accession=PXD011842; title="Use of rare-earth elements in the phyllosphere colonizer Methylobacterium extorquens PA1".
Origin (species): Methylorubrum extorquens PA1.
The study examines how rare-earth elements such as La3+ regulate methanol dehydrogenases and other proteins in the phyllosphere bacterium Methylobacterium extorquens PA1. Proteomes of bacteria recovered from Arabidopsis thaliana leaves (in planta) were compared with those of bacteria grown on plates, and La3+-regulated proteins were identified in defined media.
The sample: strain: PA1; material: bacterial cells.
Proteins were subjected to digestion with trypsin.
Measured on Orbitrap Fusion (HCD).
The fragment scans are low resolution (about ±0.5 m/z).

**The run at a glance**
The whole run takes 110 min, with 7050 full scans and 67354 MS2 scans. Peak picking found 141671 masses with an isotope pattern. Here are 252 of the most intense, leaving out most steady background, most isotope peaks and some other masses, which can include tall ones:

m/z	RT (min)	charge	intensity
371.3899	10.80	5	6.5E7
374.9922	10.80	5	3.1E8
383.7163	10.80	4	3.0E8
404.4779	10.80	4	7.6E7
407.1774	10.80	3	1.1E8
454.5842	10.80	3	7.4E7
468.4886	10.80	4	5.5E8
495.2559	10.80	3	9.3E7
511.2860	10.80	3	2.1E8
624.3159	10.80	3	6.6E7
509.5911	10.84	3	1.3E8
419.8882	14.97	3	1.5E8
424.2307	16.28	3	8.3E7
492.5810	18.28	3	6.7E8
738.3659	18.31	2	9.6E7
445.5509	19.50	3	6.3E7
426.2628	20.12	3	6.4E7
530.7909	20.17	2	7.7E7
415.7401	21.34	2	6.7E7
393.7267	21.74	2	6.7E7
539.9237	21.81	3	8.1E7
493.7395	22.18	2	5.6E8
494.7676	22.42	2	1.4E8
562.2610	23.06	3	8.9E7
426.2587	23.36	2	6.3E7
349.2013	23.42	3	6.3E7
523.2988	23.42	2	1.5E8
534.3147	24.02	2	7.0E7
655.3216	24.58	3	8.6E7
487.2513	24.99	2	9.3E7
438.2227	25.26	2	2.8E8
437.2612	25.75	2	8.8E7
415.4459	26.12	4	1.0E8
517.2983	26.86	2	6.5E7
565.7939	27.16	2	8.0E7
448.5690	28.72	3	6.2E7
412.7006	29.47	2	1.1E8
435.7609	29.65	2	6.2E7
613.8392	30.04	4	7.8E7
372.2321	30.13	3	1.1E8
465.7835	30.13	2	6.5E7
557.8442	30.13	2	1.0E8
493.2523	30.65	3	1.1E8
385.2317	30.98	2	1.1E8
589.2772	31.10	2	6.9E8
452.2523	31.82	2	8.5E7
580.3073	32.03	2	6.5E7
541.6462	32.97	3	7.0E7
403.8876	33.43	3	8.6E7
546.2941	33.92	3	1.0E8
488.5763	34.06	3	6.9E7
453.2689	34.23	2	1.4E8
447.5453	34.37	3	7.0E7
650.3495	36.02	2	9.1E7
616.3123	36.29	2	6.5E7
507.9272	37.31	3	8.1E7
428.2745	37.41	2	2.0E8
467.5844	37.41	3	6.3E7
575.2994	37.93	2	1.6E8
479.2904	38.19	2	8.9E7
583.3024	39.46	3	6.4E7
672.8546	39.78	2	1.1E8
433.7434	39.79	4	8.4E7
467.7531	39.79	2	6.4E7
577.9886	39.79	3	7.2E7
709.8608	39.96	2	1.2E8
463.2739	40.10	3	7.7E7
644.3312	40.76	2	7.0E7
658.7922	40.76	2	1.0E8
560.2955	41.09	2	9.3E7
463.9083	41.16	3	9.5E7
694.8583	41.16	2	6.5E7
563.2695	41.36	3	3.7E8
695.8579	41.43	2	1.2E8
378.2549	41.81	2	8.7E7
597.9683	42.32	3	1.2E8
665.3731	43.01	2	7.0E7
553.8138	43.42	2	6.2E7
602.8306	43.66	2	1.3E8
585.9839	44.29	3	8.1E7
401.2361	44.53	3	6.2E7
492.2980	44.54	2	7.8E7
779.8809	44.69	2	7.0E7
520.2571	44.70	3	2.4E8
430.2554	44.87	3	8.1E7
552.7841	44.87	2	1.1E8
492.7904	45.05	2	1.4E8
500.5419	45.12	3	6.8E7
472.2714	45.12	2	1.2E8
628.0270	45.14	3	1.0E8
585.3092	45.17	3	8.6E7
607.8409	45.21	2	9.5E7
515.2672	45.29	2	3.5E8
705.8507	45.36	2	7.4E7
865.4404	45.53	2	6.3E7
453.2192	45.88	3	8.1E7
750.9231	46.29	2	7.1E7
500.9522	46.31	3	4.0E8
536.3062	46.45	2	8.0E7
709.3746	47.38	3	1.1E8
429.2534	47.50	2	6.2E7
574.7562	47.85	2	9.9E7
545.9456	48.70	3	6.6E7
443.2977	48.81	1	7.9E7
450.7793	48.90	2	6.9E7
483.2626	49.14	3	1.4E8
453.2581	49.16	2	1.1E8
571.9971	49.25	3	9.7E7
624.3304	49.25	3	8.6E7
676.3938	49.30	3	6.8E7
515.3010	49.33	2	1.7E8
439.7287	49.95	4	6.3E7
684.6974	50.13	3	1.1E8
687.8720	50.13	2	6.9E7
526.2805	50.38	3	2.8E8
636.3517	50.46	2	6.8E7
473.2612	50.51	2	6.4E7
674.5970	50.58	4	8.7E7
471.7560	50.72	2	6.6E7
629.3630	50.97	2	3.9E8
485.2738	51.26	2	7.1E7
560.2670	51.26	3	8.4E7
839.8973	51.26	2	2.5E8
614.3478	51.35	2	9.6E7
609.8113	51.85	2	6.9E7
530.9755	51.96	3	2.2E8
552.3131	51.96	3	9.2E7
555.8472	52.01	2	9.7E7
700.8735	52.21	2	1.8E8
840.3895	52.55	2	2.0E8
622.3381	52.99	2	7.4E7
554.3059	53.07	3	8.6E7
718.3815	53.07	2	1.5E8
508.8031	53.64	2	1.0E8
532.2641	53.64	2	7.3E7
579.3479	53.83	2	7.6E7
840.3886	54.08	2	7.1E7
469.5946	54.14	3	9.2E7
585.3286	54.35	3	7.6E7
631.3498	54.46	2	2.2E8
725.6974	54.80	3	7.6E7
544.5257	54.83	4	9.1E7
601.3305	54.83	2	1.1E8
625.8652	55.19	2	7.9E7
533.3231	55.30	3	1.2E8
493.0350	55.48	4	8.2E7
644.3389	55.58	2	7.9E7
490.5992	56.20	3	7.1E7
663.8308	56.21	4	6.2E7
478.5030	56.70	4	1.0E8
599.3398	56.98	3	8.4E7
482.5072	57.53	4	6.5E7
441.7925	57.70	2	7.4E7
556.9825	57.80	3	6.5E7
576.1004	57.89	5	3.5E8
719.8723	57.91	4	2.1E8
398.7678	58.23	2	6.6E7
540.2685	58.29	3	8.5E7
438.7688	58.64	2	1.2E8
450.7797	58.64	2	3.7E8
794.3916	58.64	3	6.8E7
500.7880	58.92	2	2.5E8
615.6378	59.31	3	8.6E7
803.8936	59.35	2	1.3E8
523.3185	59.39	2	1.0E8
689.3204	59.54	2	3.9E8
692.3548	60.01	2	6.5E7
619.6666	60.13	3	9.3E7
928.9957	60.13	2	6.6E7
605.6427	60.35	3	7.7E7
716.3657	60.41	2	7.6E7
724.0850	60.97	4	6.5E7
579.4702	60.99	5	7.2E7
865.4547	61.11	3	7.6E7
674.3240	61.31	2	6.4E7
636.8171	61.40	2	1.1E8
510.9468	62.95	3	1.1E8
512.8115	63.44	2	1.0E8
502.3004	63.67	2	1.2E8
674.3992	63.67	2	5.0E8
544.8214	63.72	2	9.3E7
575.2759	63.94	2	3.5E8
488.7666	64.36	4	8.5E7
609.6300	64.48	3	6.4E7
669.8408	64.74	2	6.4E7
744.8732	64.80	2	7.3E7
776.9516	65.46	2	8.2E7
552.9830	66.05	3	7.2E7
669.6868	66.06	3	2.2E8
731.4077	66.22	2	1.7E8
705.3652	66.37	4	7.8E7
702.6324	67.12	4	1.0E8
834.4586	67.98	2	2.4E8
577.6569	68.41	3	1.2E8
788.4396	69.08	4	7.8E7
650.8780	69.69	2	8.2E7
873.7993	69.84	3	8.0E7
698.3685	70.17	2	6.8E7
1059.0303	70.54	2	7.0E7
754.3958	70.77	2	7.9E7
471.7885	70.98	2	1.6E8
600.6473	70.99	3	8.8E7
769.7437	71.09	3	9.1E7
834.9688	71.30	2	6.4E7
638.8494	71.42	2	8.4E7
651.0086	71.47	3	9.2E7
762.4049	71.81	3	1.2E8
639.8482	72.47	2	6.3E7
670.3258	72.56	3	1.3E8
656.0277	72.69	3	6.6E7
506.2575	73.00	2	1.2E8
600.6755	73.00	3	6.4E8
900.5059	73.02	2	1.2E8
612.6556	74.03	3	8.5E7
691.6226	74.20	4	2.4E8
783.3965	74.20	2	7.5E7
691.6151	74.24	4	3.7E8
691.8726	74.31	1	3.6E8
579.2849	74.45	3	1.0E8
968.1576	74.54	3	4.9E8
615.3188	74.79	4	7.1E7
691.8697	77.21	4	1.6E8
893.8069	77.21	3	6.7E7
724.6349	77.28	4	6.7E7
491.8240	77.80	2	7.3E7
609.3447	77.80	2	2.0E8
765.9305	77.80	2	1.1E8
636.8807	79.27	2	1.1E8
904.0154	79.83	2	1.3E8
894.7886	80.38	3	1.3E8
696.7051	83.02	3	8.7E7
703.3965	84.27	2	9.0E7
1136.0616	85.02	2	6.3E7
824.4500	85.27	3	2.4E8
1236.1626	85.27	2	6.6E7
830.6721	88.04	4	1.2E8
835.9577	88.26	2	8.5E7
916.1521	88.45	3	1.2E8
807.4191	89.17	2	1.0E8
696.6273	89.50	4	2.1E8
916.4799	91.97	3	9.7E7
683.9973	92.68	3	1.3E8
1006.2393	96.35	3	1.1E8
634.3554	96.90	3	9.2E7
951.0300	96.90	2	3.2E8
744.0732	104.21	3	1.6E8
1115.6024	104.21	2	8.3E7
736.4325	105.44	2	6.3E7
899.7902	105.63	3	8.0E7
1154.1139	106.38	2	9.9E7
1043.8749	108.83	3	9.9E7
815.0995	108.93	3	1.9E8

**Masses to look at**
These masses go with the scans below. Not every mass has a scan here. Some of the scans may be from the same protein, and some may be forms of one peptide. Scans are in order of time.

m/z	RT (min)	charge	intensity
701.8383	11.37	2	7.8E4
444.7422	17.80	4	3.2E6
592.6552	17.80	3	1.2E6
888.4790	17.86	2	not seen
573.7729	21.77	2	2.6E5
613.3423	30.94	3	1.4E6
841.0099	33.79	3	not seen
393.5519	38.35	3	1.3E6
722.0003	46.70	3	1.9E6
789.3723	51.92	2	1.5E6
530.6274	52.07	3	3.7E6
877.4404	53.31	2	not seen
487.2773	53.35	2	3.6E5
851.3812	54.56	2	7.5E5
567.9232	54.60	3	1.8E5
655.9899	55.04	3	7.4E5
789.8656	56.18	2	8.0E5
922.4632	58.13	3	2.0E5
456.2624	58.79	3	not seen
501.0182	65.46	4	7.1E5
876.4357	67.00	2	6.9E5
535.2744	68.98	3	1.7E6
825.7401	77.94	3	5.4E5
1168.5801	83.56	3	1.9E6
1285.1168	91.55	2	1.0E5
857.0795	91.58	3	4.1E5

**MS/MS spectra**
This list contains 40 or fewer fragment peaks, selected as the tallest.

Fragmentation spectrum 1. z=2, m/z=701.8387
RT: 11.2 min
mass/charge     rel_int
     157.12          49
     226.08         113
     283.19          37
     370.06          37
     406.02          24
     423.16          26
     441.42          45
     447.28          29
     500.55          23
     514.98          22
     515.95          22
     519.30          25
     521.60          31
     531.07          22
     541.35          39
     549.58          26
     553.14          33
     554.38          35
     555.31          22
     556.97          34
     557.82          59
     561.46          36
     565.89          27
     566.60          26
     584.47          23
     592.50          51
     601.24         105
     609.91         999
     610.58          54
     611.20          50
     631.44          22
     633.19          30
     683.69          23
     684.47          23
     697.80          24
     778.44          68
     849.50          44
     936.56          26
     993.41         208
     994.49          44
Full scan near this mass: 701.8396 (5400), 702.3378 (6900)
Explained peaks: 849.50 y11; 936.56 y12; 993.41 y13; 561.46 y14++; 609.91 y15++; 554.38 b6; 601.24 y15-H2O++ or y15-NH3++; 994.49 y13 isotope
Proposed sequence: AIPQGSAGGGSGGGSSR
How sure: 0.90
Source protein: Uncharacterized protein (KEC54_14830, A0AAX3W965, Methylorubrum extorquens)

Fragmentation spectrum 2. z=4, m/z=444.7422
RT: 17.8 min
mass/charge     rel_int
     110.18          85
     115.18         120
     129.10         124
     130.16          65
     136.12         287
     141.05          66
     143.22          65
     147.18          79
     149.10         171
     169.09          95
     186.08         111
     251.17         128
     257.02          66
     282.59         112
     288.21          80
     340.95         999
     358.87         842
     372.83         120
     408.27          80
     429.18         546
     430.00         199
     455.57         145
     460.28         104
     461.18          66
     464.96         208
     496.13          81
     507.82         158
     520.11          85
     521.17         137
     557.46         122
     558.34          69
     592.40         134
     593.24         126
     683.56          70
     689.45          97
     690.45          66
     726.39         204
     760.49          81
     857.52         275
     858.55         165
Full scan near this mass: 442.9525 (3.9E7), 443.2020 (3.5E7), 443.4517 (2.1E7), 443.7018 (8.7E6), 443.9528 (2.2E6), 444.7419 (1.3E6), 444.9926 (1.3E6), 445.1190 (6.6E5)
Explained peaks: 288.21 y2; 460.28 y4; 689.45 y6; 760.49 y7; 857.52 y8; 429.18 y8++; 464.96 y9++; 557.46 y11++; 507.82 y15+++; 143.22 b2; 521.17 b5; 592.40 b6; 683.56 y14-H2O++; 115.18 a2; 110.18 immonium H; 858.55 y8 isotope
Proposed sequence: AAIHQAAGQAPATKGDRL
How sure: 0.99
Source protein: Oxidoreductase, 2Fe-2S subunit (TK0001_0782, A0A2N9AJ47, Methylorubrum extorquens)

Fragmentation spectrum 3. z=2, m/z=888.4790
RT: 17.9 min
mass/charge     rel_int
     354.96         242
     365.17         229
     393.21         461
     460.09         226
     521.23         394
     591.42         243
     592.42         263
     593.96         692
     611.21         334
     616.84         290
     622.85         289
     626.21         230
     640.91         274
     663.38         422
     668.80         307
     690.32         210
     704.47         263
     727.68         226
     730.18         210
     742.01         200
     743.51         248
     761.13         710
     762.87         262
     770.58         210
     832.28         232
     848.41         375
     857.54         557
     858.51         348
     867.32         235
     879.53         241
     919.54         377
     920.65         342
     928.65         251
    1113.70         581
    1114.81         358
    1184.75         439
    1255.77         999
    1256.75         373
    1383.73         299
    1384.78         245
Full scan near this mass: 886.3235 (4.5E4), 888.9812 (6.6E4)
Same neutral mass as scan 2, at another charge and at about the same time. Shared peaks include scan 2's b5, b6 and y8.
Explained peaks: 857.54 y8; 928.65 y9; 1113.70 y11; 1184.75 y12; 1255.77 y13; 1383.73 y14; 761.13 y15++; 393.21 b4; 521.23 b5; 592.42 b6; 663.38 b7; 848.41 b9; 919.54 b10; 743.51 y7-NH3; 879.53 parent-H2O++; 858.51 y8 isotope; 1114.81 y11 isotope; 1256.75 y13 isotope; 1384.78 y14 isotope
Proposed sequence: AAIHQAAGQAPATKGDRL
How sure: 0.90
Source protein: Oxidoreductase, 2Fe-2S subunit (TK0001_0782, A0A2N9AJ47, Methylorubrum extorquens)

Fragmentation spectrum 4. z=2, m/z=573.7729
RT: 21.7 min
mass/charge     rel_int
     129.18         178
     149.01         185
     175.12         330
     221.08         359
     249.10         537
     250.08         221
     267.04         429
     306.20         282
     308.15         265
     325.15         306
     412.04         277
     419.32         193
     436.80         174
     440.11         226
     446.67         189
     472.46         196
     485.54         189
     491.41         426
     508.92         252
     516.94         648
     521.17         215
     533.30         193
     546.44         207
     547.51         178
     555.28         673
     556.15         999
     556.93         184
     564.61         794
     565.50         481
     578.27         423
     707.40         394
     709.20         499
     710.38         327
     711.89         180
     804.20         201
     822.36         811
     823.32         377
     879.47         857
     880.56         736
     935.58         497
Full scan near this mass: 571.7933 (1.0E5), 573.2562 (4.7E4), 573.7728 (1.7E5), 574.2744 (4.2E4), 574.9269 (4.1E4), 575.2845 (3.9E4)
Explained peaks: 175.12 y1; 491.41 y5; 578.27 y6; 707.40 y7; 822.36 y8; 935.58 y9; 516.94 y10++; 325.15 b3; 440.11 b4; 308.15 b3-NH3; 412.04 y8++ or a4; 564.61 parent-H2O++; 823.32 y8 isotope
Proposed sequence: NPLDESGSTAR
How sure: 0.99
Source protein: Mg-protoporphyrin IX chelatase (bchI, A0AAX3W8N2, Methylorubrum extorquens)

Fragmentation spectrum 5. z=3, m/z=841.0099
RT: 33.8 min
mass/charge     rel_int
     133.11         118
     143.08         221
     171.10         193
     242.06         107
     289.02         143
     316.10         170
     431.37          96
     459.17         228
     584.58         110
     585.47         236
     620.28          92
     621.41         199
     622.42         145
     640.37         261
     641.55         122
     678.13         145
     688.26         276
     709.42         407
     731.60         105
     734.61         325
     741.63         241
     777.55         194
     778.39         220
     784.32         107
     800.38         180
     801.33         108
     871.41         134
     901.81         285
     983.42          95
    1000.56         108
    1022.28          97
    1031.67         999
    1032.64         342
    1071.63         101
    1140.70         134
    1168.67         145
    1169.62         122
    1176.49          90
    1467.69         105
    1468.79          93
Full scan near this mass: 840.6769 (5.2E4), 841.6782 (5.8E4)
Explained peaks: 640.37 y5; 800.38 y6; 871.41 y7; 1000.56 y8; 1071.63 y9; 1168.67 y10; 1467.69 y13; 734.61 y13++; 901.81 y16++; 1031.67 y18++; 688.26 y18+++; 741.63 y19+++; 784.32 y21+++; 171.10 b2; 242.06 b3; 459.17 b5; 143.08 a2; 641.55 y5 isotope; 801.33 y6 isotope; 1169.62 y10 isotope; 1468.79 y13 isotope
Proposed sequence: AVAGC[Carbamidomethyl]PYSC[Carbamidomethyl]SPDSPAEAC[Carbamidomethyl]PHC[Carbamidomethyl]AR selected as M+1
How sure: 0.35
Source protein: Mg-protoporphyrin IX chelatase (bchI, A0AAX3W8N2, Methylorubrum extorquens), if the peptide is right

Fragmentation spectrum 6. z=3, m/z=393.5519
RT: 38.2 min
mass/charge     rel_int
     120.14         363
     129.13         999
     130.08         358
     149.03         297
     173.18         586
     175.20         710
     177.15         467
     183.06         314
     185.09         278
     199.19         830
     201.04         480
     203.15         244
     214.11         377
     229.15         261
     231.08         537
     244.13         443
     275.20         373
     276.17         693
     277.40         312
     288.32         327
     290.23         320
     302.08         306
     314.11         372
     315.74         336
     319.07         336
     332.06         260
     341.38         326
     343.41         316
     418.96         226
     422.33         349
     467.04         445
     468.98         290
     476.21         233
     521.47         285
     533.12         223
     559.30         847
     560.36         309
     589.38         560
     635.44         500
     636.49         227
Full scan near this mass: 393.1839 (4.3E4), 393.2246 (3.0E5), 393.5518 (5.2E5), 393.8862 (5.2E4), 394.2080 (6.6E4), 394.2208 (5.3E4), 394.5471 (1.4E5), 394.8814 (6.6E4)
Explained peaks: 175.20 y1; 343.41 y3; 319.07 y5++; 173.18 b1; 229.15 y2-NH3; 418.96 b7++ or y7++
Proposed sequence: [Carbamyl]-EGLSLRHPAR
How sure: 0.60
Source protein: Mg-protoporphyrin IX chelatase (bchI, A0AAX3W8N2, Methylorubrum extorquens), if the peptide is right

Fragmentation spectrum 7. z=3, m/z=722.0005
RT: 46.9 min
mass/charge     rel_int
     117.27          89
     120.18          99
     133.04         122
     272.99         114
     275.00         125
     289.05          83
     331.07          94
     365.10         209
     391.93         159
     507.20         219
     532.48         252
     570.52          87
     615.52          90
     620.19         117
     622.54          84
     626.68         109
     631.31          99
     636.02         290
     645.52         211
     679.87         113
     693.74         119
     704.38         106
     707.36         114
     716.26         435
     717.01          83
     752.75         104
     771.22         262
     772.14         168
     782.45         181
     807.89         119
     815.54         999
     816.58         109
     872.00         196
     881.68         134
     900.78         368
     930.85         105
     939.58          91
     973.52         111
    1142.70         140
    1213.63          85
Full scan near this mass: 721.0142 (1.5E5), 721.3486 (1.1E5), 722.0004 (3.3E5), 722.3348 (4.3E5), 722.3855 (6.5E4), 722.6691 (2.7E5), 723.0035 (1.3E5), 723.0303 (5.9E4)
Explained peaks: 532.48 y6; 645.52 y7; 782.45 y8; 391.93 y8++; 881.68 y9; 1142.70 y11; 1213.63 y12; 636.02 y13++; 815.54 y16++; 872.00 y17++; 900.78 y18++; 365.10 b3; 771.22 y15-H2O++; 120.18 immonium F
Proposed sequence: FGC[Carbamidomethyl]GIAQC[Carbamidomethyl]GAC[Carbamidomethyl]TVHLGGTAAR
How sure: 0.99
Source protein: Oxidoreductase, 2Fe-2S subunit (TK0001_0782, A0A2N9AJ47, Methylorubrum extorquens)

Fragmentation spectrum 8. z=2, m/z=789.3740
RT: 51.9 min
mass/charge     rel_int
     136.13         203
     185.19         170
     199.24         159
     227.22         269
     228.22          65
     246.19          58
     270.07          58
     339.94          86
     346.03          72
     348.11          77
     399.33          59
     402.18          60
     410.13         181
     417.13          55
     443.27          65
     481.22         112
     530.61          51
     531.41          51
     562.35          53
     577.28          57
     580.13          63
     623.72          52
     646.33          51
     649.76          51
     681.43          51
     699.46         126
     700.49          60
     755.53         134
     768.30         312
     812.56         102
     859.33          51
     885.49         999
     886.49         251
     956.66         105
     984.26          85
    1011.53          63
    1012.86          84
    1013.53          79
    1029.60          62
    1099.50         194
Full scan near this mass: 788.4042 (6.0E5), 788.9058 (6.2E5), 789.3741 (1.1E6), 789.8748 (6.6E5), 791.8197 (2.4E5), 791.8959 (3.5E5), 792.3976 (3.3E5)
Explained peaks: 346.03 y3; 417.13 y4; 531.41 y5; 646.33 y6; 885.49 y9; 443.27 y9++; 984.26 y10; 1099.50 y11; 185.19 b2; 348.11 b3; 1029.60 b10-H2O; 136.13 immonium Y; 886.49 y9 isotope
Proposed sequence: LAYMDVPAADNANGR
How sure: 0.99
Source protein: Alpha/beta hydrolase (KEC54_17330, A0AAX3W9T6, Methylorubrum extorquens)

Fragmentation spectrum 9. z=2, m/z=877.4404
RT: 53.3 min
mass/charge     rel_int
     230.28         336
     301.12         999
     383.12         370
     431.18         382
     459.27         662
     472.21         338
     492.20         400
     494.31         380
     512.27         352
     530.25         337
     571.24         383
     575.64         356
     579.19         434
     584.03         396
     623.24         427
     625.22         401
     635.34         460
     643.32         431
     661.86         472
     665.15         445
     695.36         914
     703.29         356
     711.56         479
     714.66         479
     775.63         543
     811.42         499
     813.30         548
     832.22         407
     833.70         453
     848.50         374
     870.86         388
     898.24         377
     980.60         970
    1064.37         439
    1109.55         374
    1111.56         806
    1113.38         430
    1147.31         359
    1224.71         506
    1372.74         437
Explained peaks: 301.12 y3; 623.24 y6; 980.60 y10; 1111.56 y11; 1224.71 y12; 383.12 b4; 530.25 b5; 643.32 b6; 512.27 b5-H2O
Proposed sequence: APTLFIMGANDHNAPGK
How sure: 0.90
Source protein: Alpha/beta hydrolase (KEC54_17330, A0AAX3W9T6, Methylorubrum extorquens)

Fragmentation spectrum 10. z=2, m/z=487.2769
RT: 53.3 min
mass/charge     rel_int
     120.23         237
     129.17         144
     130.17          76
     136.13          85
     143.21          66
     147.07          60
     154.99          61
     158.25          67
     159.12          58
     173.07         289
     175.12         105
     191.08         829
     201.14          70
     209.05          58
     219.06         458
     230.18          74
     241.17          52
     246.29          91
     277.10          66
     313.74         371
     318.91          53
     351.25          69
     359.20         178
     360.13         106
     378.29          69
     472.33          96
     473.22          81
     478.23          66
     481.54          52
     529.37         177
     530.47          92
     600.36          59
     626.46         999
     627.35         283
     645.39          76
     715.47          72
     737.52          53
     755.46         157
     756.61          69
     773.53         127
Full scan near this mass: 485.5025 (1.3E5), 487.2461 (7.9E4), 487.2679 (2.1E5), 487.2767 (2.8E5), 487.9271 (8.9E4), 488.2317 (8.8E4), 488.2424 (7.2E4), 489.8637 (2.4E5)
Explained peaks: 175.12 y1; 246.29 y2; 359.20 y3; 472.33 y4; 529.37 y5; 626.46 y6; 313.74 y6++; 755.46 y7; 378.29 y7++; 219.06 b2; 737.52 y7-H2O; 201.14 b2-H2O; 191.08 a2; 120.23 immonium F; 627.35 y6 isotope; 756.61 y7 isotope
Proposed sequence: AFEPGLLAR
How sure: 0.99
Source protein: Mg-protoporphyrin IX chelatase (bchI, A0AAX3W8N2, Methylorubrum extorquens)

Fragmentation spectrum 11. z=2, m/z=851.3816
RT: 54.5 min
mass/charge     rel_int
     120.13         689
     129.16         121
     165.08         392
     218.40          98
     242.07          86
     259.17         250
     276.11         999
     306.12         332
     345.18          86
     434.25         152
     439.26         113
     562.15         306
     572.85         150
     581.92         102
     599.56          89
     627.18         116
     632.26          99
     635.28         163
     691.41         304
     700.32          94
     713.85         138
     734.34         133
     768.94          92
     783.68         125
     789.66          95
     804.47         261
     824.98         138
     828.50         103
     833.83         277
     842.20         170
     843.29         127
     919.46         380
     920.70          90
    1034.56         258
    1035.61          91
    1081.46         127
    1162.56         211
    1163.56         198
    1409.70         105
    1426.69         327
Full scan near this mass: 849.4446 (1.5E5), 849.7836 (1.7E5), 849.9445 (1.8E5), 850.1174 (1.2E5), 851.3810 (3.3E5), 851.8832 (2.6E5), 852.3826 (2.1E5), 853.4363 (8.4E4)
Explained peaks: 306.12 y2; 434.25 y3; 562.15 y4; 691.41 y5; 804.47 y6; 919.46 y7; 1034.56 y8; 1162.56 y9; 581.92 y9++; 632.26 y10++; 1426.69 y11; 713.85 y11++; 276.11 b2; 439.26 b3; 572.85 y9-H2O++; 1409.70 y11-NH3; 768.94 y12-H2O++; 259.17 b2-NH3; 842.20 parent-H2O++; 1035.61 y8 isotope
Proposed sequence: FQYTQDDLEQQMR
How sure: 0.99
Source protein: FAD-binding oxidoreductase (BK022_08880, A0A1S1P747, Methylorubrum extorquens)

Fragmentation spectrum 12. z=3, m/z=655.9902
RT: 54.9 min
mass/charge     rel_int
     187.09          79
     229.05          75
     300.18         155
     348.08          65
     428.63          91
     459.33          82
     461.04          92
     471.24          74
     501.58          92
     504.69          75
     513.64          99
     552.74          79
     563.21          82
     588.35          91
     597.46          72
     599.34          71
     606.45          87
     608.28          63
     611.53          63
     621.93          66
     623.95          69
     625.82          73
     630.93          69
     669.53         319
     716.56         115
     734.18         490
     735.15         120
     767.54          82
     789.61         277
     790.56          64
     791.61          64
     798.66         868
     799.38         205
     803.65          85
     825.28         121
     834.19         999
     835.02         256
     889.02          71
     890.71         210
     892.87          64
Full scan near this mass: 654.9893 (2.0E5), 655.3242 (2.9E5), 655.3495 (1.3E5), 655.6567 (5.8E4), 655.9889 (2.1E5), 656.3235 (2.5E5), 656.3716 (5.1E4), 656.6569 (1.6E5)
Explained peaks: 606.45 y6; 625.82 y11++; 669.53 y12++; 734.18 y13++; 798.66 y14++; 834.19 y15++; 890.71 y16++; 187.09 b2; 300.18 b3; 716.56 b7; 459.33 y5-H2O; 789.61 y14-H2O++; 588.35 y6-H2O or y16-H2O+++
Proposed sequence: ADLAEESFLVREEGSGTR
How sure: 0.99
Source protein: HTH-type transcriptional regulator CbbR (TK0001_5212, A0A2N9AWX1, Methylorubrum extorquens)

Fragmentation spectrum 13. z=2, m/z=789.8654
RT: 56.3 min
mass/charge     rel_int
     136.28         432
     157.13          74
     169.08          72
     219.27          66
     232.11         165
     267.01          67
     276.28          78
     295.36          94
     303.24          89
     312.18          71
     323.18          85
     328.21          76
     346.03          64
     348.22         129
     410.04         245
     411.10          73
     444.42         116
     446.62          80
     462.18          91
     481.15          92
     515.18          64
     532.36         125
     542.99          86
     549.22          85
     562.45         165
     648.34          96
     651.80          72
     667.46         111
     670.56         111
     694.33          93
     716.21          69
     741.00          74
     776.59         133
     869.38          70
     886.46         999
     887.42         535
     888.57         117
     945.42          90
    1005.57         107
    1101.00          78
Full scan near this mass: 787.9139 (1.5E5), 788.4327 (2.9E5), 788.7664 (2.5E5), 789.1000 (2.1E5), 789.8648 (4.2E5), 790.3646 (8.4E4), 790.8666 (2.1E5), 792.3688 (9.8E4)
Explained peaks: 232.11 y2; 532.36 y5; 886.46 y9; 348.22 b3; 515.18 y5-NH3; 869.38 y9-NH3; 136.28 immonium Y; 887.42 y9 isotope
Proposed sequence: LAYMDVPAADNAN[Deamidated]GR
How sure: 0.65
Could also be: LAYMDVPAADN[Deamidated]ANGR (prob. 0.20)
The peaks do not settle the modification site.
Source protein: Alpha/beta hydrolase (KEC54_17330, A0AAX3W9T6, Methylorubrum extorquens)

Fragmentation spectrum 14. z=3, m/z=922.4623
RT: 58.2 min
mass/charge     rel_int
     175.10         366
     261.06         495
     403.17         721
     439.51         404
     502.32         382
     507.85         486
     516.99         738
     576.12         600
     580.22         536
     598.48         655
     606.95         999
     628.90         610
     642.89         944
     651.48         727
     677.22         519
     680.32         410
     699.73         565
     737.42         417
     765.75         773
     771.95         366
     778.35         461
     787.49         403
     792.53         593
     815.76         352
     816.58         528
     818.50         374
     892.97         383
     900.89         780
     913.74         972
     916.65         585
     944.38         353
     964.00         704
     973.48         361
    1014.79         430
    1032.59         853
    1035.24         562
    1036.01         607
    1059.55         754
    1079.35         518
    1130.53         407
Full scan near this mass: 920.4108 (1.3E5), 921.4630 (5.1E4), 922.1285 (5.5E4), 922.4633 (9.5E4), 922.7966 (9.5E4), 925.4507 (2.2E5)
Explained peaks: -
Proposed sequence: unassigned

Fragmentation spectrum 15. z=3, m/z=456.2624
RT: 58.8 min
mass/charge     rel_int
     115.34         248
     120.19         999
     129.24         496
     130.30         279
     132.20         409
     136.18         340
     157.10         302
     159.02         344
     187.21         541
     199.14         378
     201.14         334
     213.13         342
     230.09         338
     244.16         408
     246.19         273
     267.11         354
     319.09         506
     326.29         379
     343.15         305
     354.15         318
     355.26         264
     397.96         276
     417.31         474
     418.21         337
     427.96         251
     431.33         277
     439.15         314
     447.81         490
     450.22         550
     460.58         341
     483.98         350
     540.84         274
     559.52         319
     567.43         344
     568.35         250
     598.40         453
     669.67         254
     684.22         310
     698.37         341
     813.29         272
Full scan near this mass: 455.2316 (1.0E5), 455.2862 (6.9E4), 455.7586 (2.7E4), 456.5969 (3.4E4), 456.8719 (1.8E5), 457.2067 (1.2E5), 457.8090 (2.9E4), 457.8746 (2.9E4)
Explained peaks: -
Proposed sequence: unidentified

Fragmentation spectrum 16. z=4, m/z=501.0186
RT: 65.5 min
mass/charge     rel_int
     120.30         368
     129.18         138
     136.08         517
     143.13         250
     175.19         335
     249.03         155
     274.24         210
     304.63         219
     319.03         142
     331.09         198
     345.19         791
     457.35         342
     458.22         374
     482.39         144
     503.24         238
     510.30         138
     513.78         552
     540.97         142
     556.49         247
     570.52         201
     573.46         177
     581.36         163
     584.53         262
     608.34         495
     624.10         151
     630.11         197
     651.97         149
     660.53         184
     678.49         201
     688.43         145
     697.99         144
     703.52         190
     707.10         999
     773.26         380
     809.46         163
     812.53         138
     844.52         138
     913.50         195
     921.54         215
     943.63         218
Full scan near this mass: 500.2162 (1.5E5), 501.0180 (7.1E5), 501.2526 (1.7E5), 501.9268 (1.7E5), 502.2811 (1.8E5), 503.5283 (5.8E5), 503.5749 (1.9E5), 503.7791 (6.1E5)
Explained peaks: 175.19 y1; 274.24 y2; 345.19 y3; 458.22 y4; 703.52 y7; 921.54 y9; 630.11 y17+++; 660.53 b5; 331.09 b5++; 773.26 b6; 943.63 b8; 540.97 b9++; 584.53 b10++; 678.49 b12++; 707.10 b13++; 556.49 y11-H2O++; 697.99 b13-H2O++; 844.52 a7; 120.30 immonium F
Proposed sequence: IQRFDIVAHSMGGMLAVR
How sure: 0.99
Source protein: Alpha/beta hydrolase (KEC54_17330, A0AAX3W9T6, Methylorubrum extorquens)

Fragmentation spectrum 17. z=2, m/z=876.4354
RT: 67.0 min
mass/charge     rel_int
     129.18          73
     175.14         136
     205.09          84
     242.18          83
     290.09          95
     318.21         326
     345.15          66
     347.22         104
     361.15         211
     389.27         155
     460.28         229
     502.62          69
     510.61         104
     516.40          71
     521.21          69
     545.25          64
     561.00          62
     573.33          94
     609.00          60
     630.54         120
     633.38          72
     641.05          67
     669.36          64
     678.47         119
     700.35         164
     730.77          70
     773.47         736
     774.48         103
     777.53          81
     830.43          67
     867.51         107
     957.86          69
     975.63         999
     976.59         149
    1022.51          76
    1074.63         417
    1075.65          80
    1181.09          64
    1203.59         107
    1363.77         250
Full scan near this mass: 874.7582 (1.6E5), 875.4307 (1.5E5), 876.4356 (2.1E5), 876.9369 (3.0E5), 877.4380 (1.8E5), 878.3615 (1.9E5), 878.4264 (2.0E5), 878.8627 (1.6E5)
Explained peaks: 175.14 y1; 347.22 y3; 460.28 y4; 773.47 y7; 975.63 y9; 1074.63 y10; 1203.59 y11; 1363.77 y12; 205.09 b2; 318.21 b3; 389.27 b4; 678.47 b6; 777.53 b7; 290.09 a3; 361.15 a4; 521.21 a5; 867.51 parent-H2O++; 976.59 y9 isotope; 1075.65 y10 isotope
Proposed sequence: FGLAC[Carbamidomethyl]EVTTPTDIATR
How sure: 0.99
Source protein: Mg-protoporphyrin IX chelatase (bchI, A0AAX3W8N2, Methylorubrum extorquens)

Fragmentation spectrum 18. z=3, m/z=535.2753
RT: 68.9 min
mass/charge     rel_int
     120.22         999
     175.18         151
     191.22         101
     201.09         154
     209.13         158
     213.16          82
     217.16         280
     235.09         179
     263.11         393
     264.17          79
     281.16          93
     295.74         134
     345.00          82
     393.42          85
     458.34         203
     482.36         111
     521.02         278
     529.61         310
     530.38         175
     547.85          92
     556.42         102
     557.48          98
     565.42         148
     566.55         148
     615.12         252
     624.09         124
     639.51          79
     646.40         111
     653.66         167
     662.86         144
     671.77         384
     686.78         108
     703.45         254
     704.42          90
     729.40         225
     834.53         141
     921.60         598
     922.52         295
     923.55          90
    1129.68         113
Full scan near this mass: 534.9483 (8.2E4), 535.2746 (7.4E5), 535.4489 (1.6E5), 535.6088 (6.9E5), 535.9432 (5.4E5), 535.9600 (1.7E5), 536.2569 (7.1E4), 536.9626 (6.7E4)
Compared with scan 16, the neutral mass is about 397.24 Da lighter. Recurring here: scan 16's y1, y4, y7 and y9. Moved by the same mass: that scan's b5 to 263.11 (b2 here).
Explained peaks: 175.18 y1; 458.34 y4; 646.40 y6; 703.45 y7; 834.53 y8; 921.60 y9; 1129.68 y11; 565.42 y11++; 615.12 y12++; 671.77 y13++; 263.11 b2; 521.02 y10-H2O++; 556.42 y11-H2O++; 235.09 a2; 120.22 immonium F; 704.42 y7 isotope; 922.52 y9 isotope
Proposed sequence: FDIVAHSMGGMLAVR
How sure: 0.99
Source protein: Alpha/beta hydrolase (KEC54_17330, A0AAX3W9T6, Methylorubrum extorquens)

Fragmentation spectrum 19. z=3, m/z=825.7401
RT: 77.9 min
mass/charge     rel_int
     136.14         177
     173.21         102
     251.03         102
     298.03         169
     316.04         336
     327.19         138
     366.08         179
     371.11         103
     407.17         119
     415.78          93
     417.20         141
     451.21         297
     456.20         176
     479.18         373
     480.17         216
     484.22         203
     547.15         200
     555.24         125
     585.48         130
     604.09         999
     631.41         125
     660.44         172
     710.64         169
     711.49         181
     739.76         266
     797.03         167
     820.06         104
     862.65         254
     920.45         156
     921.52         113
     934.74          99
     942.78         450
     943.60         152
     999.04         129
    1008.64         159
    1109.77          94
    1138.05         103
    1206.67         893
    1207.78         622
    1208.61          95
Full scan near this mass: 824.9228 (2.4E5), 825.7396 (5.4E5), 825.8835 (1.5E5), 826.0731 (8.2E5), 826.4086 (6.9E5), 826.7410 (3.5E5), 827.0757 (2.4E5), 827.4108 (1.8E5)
Explained peaks: 417.20 y3; 327.19 y5++; 1008.64 y9; 1109.77 y10; 555.24 y10++; 1206.67 y11; 604.09 y11++; 660.44 y12++; 739.76 y14++; 797.03 y15++; 862.65 y16++; 942.78 y17++; 999.04 y18++; 1138.05 y20++; 316.04 b3; 479.18 b4; 298.03 b3-H2O; 173.21 a2; 451.21 a4; 820.06 parent-H2O+++; 136.14 immonium Y; 1207.78 y11 isotope
Proposed sequence: ISDYIC[Carbamidomethyl]MDGTIPTGQLGHVLER
How sure: 0.99
Source protein: FAD-binding oxidoreductase (BK022_08880, A0A1S1P747, Methylorubrum extorquens)

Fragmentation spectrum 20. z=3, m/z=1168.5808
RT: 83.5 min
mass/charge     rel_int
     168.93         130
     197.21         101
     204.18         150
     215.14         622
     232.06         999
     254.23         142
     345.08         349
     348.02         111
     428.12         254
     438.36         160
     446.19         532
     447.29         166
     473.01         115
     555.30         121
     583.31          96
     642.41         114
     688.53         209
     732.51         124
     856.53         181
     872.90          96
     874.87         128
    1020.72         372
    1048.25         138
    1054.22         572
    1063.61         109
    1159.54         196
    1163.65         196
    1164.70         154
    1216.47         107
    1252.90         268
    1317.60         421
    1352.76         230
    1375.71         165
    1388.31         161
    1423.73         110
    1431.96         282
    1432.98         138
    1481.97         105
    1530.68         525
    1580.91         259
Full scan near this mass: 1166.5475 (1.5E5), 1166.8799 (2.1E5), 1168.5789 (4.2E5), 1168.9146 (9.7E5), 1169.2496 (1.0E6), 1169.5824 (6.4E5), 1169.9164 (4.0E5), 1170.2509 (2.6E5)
Explained peaks: 1163.65 y10; 1375.71 y12; 688.53 y12++; 1252.90 y23++; 1317.60 y24++; 1352.76 y25++; 1388.31 y26++; 1431.96 y27++; 1054.22 y30+++; 232.06 b2; 345.08 b3; 446.19 b4; 642.41 b6; 428.12 b4-H2O or y7++; 447.29 b4 isotope; 1164.70 y10 isotope
Proposed sequence: AC[Carbamidomethyl]ITPVSAAEGQEITTIEGLSPDGNHPVQVAWR
How sure: 0.90
Source protein: Oxidoreductase, 2Fe-2S subunit (TK0001_0782, A0A2N9AJ47, Methylorubrum extorquens)

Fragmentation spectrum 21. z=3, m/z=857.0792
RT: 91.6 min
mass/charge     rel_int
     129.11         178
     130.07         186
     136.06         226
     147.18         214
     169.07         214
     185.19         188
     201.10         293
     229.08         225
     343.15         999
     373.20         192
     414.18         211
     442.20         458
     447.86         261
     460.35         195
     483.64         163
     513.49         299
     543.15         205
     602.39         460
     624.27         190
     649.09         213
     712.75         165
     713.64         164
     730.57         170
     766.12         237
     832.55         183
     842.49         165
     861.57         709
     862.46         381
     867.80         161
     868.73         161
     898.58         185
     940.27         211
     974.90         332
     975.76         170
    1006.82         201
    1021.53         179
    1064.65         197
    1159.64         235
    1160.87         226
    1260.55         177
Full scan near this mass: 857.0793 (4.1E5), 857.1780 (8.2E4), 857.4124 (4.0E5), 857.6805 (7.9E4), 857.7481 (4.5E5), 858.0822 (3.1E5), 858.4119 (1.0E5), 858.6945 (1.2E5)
Explained peaks: 147.18 y1; 373.20 y3; 460.35 y4; 602.39 y6; 730.57 y7; 861.57 y8; 1159.64 y11; 1064.65 y19++; 229.08 b2; 343.15 b3; 442.20 b4; 1021.53 b9; 129.11 y1-H2O; 130.07 y1-NH3; 766.12 y14-H2O++; 624.27 b6-NH3; 201.10 a2; 136.06 immonium Y; 862.46 y8 isotope
Proposed sequence: DLNVAQC[Carbamidomethyl]GYC[Carbamidomethyl]QTGQIMQAASLLK
How sure: 0.99
Source protein: Oxidoreductase, 2Fe-2S subunit (TK0001_0782, A0A2N9AJ47, Methylorubrum extorquens)

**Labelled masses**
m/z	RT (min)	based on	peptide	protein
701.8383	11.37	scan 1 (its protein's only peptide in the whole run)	AIPQGSAGGGSGGGSSR	Uncharacterized protein (A0AAX3W965) (rests on one peptide)
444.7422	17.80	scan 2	AAIHQAAGQAPATKGDRL	Oxidoreductase, 2Fe-2S subunit (A0A2N9AJ47)
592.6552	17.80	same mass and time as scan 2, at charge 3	AAIHQAAGQAPATKGDRL	Oxidoreductase, 2Fe-2S subunit (A0A2N9AJ47)
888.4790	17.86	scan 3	AAIHQAAGQAPATKGDRL	Oxidoreductase, 2Fe-2S subunit (A0A2N9AJ47)
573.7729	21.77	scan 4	NPLDESGSTAR	bchI
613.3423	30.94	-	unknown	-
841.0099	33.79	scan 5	AVAGC[Carbamidomethyl]PYSC[Carbamidomethyl]SPDSPAEAC[Carbamidomethyl]PHC[Carbamidomethyl]AR selected as M+1 (only a guess)	bchI, if the peptide is right
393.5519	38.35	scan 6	[Carbamyl]-EGLSLRHPAR (uncertain)	bchI, if the peptide is right
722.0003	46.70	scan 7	FGC[Carbamidomethyl]GIAQC[Carbamidomethyl]GAC[Carbamidomethyl]TVHLGGTAAR	Oxidoreductase, 2Fe-2S subunit (A0A2N9AJ47)
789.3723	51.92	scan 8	LAYMDVPAADNANGR	Alpha/beta hydrolase (A0AAX3W9T6)
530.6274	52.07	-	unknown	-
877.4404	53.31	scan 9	APTLFIMGANDHNAPGK	Alpha/beta hydrolase (A0AAX3W9T6)
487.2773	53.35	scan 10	AFEPGLLAR	bchI
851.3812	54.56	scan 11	FQYTQDDLEQQMR	FAD-binding oxidoreductase (A0A1S1P747)
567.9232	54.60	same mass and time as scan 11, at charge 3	FQYTQDDLEQQMR	FAD-binding oxidoreductase (A0A1S1P747)
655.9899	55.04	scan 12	ADLAEESFLVREEGSGTR	HTH-type transcriptional regulator CbbR (A0A2N9AWX1)
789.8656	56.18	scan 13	LAYMDVPAADNAN[Deamidated]GR (site uncertain)	Alpha/beta hydrolase (A0AAX3W9T6)
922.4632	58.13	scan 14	unknown	-
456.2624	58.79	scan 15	unknown	-
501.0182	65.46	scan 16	IQRFDIVAHSMGGMLAVR	Alpha/beta hydrolase (A0AAX3W9T6)
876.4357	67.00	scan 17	FGLAC[Carbamidomethyl]EVTTPTDIATR	bchI
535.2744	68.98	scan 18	FDIVAHSMGGMLAVR	Alpha/beta hydrolase (A0AAX3W9T6)
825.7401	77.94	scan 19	ISDYIC[Carbamidomethyl]MDGTIPTGQLGHVLER	FAD-binding oxidoreductase (A0A1S1P747)
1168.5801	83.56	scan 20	AC[Carbamidomethyl]ITPVSAAEGQEITTIEGLSPDGNHPVQVAWR	Oxidoreductase, 2Fe-2S subunit (A0A2N9AJ47)
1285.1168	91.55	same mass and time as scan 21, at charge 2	DLNVAQC[Carbamidomethyl]GYC[Carbamidomethyl]QTGQIMQAASLLK	Oxidoreductase, 2Fe-2S subunit (A0A2N9AJ47)
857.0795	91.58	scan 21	DLNVAQC[Carbamidomethyl]GYC[Carbamidomethyl]QTGQIMQAASLLK	Oxidoreductase, 2Fe-2S subunit (A0A2N9AJ47)

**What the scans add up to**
- Scans 2, 3, 7, 20 and 21: 4 peptides of Oxidoreductase, 2Fe-2S subunit (TK0001_0782, A0A2N9AJ47, Methylorubrum extorquens). These scans cover residues 39-115 and 144-161 of its 161 residues.
- Scans 4, 10 and 17: 3 peptides of Mg-protoporphyrin IX chelatase (bchI, A0AAX3W8N2, Methylorubrum extorquens). These scans cover residues 119-127, 194-209 and 315-325 of its 337 residues. Scans 5 and 6 may belong here too.
- Scans 8, 9, 13, 16 and 18: 4 peptides of Alpha/beta hydrolase (KEC54_17330, A0AAX3W9T6, Methylorubrum extorquens). These scans cover residues 60-74, 139-156 and 264-280 of its 339 residues.
- Scans 11 and 19: 2 peptides of FAD-binding oxidoreductase (BK022_08880, A0A1S1P747, Methylorubrum extorquens). These scans cover residues 345-366 and 440-452 of its 477 residues.